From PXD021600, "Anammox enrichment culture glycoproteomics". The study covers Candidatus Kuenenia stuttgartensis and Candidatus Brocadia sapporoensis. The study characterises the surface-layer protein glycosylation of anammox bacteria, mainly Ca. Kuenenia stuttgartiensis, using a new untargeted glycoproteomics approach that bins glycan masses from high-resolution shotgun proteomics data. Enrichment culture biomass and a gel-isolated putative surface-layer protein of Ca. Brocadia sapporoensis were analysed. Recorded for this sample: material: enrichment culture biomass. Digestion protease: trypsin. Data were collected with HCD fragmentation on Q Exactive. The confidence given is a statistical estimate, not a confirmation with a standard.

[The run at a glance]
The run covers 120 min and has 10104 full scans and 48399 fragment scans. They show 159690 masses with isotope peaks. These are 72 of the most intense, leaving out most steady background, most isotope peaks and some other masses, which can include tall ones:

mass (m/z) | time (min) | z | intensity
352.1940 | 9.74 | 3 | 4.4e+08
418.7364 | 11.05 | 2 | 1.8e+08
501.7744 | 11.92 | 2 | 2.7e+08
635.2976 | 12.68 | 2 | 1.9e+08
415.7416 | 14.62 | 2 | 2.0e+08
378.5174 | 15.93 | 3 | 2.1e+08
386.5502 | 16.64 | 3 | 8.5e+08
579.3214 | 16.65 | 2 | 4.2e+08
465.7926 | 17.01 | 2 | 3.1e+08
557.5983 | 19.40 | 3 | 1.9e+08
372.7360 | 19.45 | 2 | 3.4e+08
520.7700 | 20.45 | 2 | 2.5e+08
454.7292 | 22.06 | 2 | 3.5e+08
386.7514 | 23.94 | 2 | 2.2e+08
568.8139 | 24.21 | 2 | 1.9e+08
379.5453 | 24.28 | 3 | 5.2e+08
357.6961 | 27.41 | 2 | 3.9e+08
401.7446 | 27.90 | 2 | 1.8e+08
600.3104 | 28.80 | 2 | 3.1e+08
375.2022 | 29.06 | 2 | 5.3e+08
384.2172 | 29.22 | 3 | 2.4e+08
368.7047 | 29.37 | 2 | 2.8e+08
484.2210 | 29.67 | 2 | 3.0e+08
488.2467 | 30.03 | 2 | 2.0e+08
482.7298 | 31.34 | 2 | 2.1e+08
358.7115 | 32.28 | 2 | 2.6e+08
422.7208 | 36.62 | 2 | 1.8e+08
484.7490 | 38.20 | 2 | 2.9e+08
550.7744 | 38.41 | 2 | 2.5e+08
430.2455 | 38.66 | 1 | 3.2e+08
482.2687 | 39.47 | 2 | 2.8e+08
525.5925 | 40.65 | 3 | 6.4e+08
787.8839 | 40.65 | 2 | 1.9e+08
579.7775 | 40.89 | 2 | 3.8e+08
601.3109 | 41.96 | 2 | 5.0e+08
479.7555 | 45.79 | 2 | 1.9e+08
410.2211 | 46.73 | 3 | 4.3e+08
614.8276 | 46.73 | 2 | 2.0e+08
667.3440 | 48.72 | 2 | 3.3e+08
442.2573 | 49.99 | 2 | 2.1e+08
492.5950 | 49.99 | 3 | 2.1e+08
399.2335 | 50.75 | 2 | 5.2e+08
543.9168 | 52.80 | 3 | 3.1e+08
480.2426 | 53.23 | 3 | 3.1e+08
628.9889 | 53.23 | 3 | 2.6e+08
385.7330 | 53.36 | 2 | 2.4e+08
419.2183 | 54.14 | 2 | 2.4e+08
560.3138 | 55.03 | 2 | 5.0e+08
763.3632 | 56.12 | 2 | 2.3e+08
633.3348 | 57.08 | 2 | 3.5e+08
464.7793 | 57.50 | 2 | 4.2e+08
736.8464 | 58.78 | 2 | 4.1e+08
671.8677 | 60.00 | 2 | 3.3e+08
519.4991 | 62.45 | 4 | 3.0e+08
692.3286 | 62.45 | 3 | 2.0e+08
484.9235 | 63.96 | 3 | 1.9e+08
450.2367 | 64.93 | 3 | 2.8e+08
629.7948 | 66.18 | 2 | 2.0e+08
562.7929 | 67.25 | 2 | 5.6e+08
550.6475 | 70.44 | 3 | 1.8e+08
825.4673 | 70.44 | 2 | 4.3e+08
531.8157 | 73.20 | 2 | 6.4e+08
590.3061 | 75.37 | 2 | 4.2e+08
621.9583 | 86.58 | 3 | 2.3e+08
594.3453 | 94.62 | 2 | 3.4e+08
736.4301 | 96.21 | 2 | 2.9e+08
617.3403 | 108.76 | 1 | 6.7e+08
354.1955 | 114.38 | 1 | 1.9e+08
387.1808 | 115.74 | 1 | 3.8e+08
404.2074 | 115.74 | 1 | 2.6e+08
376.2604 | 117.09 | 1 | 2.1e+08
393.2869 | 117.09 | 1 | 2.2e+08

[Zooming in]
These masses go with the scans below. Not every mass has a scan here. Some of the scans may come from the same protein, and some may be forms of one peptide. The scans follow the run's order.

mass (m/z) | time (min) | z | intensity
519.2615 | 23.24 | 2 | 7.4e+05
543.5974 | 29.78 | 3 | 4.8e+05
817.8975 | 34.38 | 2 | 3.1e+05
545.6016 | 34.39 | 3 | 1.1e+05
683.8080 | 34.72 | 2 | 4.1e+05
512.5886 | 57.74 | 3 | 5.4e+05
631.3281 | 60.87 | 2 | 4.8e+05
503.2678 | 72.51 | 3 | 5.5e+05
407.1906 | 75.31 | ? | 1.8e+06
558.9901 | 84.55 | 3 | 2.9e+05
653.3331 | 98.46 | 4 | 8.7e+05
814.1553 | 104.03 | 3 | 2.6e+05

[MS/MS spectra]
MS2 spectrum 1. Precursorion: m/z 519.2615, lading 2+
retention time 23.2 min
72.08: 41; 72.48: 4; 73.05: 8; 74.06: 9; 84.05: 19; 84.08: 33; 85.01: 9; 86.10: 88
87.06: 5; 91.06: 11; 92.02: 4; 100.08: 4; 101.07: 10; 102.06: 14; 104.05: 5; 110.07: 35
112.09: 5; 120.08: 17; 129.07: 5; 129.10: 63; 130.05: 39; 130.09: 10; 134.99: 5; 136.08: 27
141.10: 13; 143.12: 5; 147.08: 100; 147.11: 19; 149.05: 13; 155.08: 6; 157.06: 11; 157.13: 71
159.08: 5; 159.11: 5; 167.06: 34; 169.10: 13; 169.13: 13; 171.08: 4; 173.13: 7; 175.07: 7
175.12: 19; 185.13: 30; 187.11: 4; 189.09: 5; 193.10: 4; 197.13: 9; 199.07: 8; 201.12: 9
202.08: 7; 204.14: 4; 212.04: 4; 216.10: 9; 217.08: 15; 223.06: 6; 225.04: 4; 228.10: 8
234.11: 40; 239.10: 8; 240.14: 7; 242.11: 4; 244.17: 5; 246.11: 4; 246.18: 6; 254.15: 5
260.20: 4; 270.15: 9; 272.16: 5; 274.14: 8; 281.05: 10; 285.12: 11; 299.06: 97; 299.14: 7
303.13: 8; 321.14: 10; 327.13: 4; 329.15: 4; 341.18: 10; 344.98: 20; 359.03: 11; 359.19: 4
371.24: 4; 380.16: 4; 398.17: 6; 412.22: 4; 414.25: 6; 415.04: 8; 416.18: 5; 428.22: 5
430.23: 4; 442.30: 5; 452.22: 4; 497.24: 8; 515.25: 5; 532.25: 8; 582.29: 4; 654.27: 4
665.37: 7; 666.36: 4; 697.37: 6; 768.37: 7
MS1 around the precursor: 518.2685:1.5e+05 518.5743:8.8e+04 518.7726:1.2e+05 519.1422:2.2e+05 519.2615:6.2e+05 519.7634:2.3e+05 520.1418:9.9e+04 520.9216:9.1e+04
Suggested sequence: ALSSASTVSSQ - fairly high, 95%
Interpreted peaks: 147.08: y1, 234.11: y2, 321.14: y3, 185.13: b2, 272.16: b3, 359.19: b4, 430.23: b5, 129.07: y1-18, 130.05: y1-17, 216.10: y2-18, 217.08: y2-17, 303.13: y3-18, 254.15: b3-18, 341.18: b4-18, 412.22: b5-18, 157.13: a2, 244.17: a3, 228.10: SSA-18 internal, 246.11: SSA internal, 274.14: VSS internal, 72.08: imm V, 74.06: imm T, 84.05: imm Q-17, 86.10: imm L/I, 101.07: imm Q

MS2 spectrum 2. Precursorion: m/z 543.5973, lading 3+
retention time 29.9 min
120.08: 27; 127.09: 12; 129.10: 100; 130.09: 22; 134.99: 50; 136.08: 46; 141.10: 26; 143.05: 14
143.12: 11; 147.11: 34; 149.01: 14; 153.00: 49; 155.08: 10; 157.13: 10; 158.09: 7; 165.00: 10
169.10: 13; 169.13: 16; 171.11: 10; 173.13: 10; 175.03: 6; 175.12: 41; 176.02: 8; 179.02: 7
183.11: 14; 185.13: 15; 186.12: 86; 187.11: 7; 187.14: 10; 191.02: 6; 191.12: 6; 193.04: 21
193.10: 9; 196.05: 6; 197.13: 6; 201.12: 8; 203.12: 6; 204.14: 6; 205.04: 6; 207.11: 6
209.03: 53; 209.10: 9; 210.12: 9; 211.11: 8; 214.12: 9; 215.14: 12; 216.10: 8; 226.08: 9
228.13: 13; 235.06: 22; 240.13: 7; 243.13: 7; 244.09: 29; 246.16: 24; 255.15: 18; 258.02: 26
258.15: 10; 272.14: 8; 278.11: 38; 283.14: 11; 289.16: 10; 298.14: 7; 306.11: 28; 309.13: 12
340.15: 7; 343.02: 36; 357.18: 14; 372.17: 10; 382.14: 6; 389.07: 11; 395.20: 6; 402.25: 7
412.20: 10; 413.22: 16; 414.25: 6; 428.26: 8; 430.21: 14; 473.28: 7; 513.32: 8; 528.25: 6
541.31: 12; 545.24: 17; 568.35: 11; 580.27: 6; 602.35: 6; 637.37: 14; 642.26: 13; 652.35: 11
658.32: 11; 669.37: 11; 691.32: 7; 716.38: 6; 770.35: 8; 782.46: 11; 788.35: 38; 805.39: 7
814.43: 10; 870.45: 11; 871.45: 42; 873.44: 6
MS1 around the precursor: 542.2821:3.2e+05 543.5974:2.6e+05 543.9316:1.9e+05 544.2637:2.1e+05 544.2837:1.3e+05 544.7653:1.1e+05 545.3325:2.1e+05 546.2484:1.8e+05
Suggested sequence: INELYAHPYDHEK - high, 99%
Interpreted peaks: 147.11: y1, 413.22: y3, 207.11: y3^2, 528.25: y4, 691.32: y5, 788.35: y6, 580.27: y9^2, 228.13: b2, 357.18: b3, 129.10: y1-18, 130.09: y1-17, 258.15: y2-18, 395.20: y3-18, 770.35: y6-18, 210.12: b2-18, 211.11: b2-17, 340.15: b3-17, 412.20: b7-18^2, 136.08: imm Y

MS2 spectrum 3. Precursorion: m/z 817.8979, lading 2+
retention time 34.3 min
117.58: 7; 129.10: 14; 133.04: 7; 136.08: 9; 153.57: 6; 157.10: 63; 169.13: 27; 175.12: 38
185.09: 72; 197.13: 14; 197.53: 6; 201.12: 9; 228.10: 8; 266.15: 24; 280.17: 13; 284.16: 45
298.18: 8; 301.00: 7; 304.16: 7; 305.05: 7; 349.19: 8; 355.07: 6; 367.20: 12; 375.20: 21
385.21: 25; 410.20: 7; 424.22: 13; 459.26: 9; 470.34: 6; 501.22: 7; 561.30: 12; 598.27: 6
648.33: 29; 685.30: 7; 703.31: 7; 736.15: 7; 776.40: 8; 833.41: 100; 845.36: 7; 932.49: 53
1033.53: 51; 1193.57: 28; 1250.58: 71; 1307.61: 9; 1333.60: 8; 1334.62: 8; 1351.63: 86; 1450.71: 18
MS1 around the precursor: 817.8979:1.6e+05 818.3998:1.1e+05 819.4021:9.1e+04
Suggested sequence: SPVTGC[Carbamidomethyl]TVGQSSVAER - high, 99%
Interpreted peaks: 175.12: y1, 304.16: y2, 375.20: y3, 561.30: y5, 648.33: y6, 776.40: y7, 833.41: y8, 932.49: y9, 1033.53: y10, 1193.57: y11, 1250.58: y12, 1351.63: y13, 1450.71: y14, 185.09: b2, 284.16: b3, 385.21: b4, 703.31: b7, 1333.60: y13-18, 1334.62: y13-17, 266.15: b3-18, 367.20: b4-18, 424.22: b5-18, 685.30: b7-18, 157.10: a2, 169.13: PV-28 internal, 197.13: PV internal, 201.12: VT internal, 280.17: PVT-18 internal, 298.18: PVT internal, 133.04: imm C(cam)

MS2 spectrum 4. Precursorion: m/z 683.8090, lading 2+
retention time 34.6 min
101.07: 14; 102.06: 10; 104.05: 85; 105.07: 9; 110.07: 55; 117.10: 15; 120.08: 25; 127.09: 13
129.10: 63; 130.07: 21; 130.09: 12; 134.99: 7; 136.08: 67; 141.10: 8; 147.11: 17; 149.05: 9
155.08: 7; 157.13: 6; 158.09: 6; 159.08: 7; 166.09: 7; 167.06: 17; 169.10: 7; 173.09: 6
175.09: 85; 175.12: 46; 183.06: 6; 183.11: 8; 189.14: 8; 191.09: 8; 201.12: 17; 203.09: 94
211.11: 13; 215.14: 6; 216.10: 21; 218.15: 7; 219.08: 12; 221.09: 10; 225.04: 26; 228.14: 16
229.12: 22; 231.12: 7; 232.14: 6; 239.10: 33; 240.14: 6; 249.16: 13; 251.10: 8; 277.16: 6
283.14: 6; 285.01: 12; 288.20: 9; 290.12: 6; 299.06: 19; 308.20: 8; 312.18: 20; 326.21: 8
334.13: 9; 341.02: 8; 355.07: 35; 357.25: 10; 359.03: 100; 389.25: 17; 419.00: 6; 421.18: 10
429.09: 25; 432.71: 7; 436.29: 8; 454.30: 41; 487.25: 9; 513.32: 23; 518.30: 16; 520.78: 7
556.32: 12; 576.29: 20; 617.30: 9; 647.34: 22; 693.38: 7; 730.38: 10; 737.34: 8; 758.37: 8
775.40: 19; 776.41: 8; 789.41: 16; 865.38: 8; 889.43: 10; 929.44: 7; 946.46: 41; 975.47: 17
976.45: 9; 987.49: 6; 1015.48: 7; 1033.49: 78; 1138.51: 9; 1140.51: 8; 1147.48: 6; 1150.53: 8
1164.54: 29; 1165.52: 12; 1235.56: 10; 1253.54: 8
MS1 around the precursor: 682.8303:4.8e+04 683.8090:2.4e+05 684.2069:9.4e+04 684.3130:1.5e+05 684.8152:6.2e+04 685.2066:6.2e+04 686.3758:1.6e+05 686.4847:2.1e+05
Suggested sequence: MAMSGNQEETLR - high, 99%
Interpreted peaks: 175.12: y1, 288.20: y2, 389.25: y3, 518.30: y4, 647.34: y5, 775.40: y6, 889.43: y7, 946.46: y8, 1033.49: y9, 1164.54: y10, 1235.56: y11, 203.09: b2, 334.13: b3, 158.09: y1-17, 758.37: y6-17, 929.44: y8-17, 1015.48: y9-18, 175.09: a2, 290.12: AMS internal, 101.07: imm Q, 102.06: imm E, 104.05: imm M

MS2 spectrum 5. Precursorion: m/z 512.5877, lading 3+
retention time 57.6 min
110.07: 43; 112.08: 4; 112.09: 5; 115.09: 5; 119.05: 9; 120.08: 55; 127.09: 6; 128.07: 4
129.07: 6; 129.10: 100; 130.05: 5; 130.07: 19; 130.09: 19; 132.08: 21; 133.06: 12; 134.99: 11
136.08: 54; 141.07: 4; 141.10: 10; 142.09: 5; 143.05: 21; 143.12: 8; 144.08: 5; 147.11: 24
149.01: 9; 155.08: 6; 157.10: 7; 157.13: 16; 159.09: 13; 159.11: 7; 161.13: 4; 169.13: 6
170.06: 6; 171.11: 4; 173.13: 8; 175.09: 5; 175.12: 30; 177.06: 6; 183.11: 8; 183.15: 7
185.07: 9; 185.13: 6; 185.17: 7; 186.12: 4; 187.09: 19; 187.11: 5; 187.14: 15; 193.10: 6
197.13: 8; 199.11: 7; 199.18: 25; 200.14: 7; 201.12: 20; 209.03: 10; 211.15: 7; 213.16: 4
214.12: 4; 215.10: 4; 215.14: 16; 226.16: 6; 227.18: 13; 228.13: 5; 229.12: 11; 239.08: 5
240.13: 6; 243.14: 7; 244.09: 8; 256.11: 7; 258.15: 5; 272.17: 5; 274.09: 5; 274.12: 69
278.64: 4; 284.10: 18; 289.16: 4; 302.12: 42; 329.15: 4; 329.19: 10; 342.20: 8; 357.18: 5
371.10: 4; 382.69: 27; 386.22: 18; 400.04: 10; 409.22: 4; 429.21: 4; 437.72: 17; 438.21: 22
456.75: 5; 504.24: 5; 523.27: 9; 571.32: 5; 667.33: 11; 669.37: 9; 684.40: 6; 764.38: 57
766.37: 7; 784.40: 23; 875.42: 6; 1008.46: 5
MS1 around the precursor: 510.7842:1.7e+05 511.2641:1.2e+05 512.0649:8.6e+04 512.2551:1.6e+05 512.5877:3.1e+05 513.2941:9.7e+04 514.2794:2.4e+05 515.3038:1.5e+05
Suggested sequence: DWLLDQPGSHGPGR with an M+1 precursor - high, 99%
Interpreted peaks: 175.12: y1, 329.19: y3, 386.22: y4, 523.27: y5, 667.33: y7, 764.38: y8, 382.69: y8^2, 504.24: y10^2, 302.12: b2, 875.42: y9-17, 437.72: y9-18^2, 438.21: y9-17^2, 284.10: b2-18, 274.12: a2, 342.20: LLD internal, 357.18: LDQ internal, 110.07: imm H, 112.09: imm R-17, 159.09: imm W

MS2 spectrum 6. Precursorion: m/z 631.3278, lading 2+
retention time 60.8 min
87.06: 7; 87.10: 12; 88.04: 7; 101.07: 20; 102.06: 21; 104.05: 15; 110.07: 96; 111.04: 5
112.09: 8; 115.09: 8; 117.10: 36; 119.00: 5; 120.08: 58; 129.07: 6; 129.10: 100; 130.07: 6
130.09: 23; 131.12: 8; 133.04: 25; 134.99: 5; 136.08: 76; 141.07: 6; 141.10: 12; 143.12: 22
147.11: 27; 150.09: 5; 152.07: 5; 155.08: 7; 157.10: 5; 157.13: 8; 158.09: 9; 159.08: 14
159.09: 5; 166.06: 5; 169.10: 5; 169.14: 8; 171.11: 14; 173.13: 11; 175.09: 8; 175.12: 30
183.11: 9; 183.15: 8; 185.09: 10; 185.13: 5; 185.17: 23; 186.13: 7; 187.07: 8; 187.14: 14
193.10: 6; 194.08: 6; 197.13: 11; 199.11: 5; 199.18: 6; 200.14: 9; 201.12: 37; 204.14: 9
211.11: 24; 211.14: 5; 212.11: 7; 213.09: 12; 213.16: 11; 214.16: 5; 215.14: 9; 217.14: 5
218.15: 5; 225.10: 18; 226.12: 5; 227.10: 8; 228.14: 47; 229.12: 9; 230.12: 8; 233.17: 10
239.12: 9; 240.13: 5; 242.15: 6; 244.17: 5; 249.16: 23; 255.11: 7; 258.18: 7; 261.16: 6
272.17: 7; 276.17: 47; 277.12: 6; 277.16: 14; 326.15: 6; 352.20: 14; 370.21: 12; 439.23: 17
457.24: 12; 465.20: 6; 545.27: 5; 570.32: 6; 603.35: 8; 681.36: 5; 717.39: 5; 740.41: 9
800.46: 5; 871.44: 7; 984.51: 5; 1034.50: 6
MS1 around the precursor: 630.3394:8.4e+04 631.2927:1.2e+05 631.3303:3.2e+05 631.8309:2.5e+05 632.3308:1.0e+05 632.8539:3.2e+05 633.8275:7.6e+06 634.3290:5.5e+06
Suggested sequence: VQTSFEISHTL - medium, 80%; alternatively something else - very low, 20%
Interpreted peaks: 370.21: y3, 457.24: y4, 570.32: y5, 228.14: b2, 215.14: y2-18, 352.20: y3-18, 439.23: y4-18, 681.36: y6-18, 211.11: b2-17, 545.27: b5-18, 200.14: a2, 326.15: SHT internal, 101.07: imm Q, 102.06: imm E, 110.07: imm H, 120.08: imm F

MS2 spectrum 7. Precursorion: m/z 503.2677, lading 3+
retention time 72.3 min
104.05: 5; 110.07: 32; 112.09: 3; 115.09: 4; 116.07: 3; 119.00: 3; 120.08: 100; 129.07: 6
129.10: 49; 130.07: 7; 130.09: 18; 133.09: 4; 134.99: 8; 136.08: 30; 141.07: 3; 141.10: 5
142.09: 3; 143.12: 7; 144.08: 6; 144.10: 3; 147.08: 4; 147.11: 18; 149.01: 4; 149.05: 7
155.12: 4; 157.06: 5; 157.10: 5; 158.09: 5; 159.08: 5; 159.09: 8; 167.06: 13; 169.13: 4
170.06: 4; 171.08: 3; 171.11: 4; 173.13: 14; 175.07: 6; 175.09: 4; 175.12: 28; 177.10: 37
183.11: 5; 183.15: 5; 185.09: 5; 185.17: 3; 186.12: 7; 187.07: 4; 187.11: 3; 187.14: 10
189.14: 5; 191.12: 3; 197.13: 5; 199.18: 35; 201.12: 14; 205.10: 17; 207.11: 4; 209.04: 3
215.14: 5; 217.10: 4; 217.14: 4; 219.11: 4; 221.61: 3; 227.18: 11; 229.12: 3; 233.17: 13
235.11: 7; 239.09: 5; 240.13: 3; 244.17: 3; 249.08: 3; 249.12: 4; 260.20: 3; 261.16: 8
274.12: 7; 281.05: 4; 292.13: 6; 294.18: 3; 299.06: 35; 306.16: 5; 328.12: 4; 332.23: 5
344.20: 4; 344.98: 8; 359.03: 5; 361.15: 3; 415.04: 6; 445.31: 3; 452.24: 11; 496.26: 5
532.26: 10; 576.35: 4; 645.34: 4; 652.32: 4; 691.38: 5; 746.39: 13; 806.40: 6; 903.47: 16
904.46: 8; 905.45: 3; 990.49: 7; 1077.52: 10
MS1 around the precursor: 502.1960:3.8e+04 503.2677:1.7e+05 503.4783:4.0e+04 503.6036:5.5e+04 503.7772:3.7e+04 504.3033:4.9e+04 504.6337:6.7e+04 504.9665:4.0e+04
Suggested sequence: LLGFSSPDDMLGKK - high, 99%
Interpreted peaks: 147.11: y1, 332.23: y3, 445.31: y4, 576.35: y5, 691.38: y6, 806.40: y7, 903.47: y8, 452.24: y8^2, 990.49: y9, 1077.52: y10, 227.18: b2, 129.10: y1-18, 130.09: y1-17, 199.18: a2, 274.12: GFS-18 internal, 292.13: GFS internal, 328.12: PDD internal, 104.05: imm M, 120.08: imm F

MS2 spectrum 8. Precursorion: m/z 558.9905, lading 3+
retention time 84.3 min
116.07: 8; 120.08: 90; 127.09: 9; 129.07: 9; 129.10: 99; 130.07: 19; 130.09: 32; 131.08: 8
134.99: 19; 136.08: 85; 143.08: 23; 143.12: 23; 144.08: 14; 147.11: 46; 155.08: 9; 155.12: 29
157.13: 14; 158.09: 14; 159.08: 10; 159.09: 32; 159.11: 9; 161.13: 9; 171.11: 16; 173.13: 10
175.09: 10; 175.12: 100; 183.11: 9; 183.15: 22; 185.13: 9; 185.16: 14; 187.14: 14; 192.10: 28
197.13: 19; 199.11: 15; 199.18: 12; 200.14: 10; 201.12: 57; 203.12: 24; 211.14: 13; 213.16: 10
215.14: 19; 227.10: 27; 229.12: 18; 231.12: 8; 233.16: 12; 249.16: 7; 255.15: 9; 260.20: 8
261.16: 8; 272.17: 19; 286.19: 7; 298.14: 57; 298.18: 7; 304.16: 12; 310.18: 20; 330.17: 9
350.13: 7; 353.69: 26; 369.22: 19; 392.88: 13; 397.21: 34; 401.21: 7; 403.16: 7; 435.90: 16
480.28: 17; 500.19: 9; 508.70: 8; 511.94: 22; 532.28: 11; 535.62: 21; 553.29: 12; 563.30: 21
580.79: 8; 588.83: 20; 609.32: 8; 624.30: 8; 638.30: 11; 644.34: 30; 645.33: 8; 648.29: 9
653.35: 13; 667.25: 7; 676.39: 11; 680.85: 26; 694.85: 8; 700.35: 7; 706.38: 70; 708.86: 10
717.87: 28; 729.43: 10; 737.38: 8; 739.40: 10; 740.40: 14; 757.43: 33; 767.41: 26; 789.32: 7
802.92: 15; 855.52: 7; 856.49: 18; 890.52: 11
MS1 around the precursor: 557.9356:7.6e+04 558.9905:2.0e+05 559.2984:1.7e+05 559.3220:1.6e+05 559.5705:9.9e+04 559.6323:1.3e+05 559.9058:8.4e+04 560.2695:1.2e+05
Suggested sequence: KLWSEIVIPEAVYK - high, 99%
Interpreted peaks: 147.11: y1, 310.18: y2, 480.28: y4, 706.38: y6, 353.69: y6^2, 644.34: b5, 757.43: b6, 856.49: b7, 129.10: y1-18, 130.09: y1-17, 740.40: b6-17, 729.43: a6, 298.14: PEA internal, 330.17: SEI internal, 397.21: PEAV internal, 403.16: WSE internal, 136.08: imm Y, 159.09: imm W

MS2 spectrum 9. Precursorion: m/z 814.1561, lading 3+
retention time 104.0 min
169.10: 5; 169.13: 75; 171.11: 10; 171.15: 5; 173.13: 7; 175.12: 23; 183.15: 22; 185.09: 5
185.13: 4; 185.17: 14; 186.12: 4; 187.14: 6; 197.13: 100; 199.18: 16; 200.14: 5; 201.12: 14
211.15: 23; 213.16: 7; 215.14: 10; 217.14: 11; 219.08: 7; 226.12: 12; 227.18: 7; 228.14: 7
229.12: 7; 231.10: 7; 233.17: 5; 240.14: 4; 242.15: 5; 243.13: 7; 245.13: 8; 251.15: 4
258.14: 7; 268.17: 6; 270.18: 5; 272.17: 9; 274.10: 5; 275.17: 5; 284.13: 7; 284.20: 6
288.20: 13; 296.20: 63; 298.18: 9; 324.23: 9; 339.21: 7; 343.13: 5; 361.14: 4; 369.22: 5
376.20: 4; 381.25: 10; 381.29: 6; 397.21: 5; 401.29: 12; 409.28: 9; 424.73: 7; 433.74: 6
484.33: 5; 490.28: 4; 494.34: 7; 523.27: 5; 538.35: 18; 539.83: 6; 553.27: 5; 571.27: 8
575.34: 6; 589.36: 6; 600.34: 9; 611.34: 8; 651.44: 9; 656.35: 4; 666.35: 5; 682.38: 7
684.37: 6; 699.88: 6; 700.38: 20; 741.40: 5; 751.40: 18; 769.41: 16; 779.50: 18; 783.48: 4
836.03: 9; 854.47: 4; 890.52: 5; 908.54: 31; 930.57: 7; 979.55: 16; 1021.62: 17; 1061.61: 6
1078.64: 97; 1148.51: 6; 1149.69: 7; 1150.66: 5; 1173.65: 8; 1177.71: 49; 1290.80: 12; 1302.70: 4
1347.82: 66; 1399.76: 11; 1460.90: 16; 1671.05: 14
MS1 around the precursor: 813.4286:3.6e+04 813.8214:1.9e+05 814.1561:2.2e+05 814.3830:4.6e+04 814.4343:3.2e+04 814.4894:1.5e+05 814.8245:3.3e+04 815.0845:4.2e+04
Suggested sequence: PVVISN[Deamidated]ASPLIGLVGIEQLHILR with an M+1 precursor - fairly high, 90%
Interpreted peaks: 175.12: y1, 288.20: y2, 401.29: y3, 538.35: y4, 651.44: y5, 779.50: y6, 908.54: y7, 1021.62: y8, 1078.64: y9, 539.83: y9^2, 1177.71: y10, 589.36: y10^2, 1290.80: y11, 1347.82: y12, 1460.90: y13, 1671.05: y15, 836.03: y15^2, 197.13: b2, 296.20: b3, 409.28: b4, 611.34: b6, 682.38: b7, 769.41: b8, 979.55: b10, 890.52: y7-18, 1061.61: y9-17, 751.40: b8-18, 169.13: a2, 171.11: IG internal, 173.13: IS-28 internal, 183.15: PL-28 internal, 185.09: SP internal, 185.17: VI-28 internal, 199.18: LI-28 internal, 201.12: IS internal, 211.15: PL internal, 213.16: VI internal, 215.14: IE-28 internal, 227.18: LI internal, 242.15: QL internal, 243.13: IE internal, 251.15: LH internal, 270.18: GLV internal, 274.10: SN[Deamidated]A internal, 284.20: LIG internal, 298.18: SPL internal, 324.23: PLI internal, 361.14: SN[Deamidated]AS internal, 369.22: ASPL internal, 494.34: PLIGL internal

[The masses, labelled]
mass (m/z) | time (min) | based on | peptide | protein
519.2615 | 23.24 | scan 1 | ALSSASTVSSQ | rnfB
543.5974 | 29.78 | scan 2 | INELYAHPYDHEK | PAS domain-containing protein (Q1Q657)
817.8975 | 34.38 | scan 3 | SPVTGC[Carbamidomethyl]TVGQSSVAER | rnfB
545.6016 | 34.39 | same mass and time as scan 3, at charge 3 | SPVTGC[Carbamidomethyl]TVGQSSVAER | rnfB
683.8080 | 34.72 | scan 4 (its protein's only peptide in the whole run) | MAMSGNQEETLR | Cytochrome c (Q1Q048) (rests on one peptide)
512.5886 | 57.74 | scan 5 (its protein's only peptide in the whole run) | DWLLDQPGSHGPGR with an M+1 precursor | Cytochrome c (Q1Q048) (rests on one peptide)
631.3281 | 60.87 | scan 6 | VQTSFEISHTL (uncertain) | PAS domain-containing protein (Q1Q657), if the peptide is right
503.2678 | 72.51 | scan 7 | LLGFSSPDDMLGKK | PAS domain-containing protein (Q1Q657)
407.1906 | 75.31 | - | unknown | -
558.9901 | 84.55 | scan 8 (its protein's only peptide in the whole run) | KLWSEIVIPEAVYK | DUF3368 domain-containing protein (Q1PVU1) (rests on one peptide)
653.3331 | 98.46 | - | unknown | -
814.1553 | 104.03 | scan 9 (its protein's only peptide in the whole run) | PVVISN[Deamidated]ASPLIGLVGIEQLHILR with an M+1 precursor | DUF3368 domain-containing protein (Q1PVU1) (rests on one peptide)

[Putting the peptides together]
- Scans 1 and 3: 2 peptides of Ion-translocating oxidoreductase complex subunit B (rnfB, Q1PZD0, Kuenenia stuttgartiensis). These scans cover residues 69-84 and 264-274 of its 274 residues.
- Scans 2 and 7: 2 peptides of PAS domain-containing protein (KsCSTR_37700, Q1Q657, Kuenenia stuttgartiensis). These scans cover residues 45-71 of its 127 residues. Scan 6 may belong here too.
- Scans 4 and 5: 2 peptides of Cytochrome c (KsCSTR_05410, Q1Q048, Kuenenia stuttgartiensis). These scans cover residues 134-145 and 164-177 of its 177 residues.
- Scans 8 and 9: 2 peptides of DUF3368 domain-containing protein (KsCSTR_47850, Q1PVU1, Kuenenia stuttgartiensis). These scans cover residues 2-38 of its 167 residues.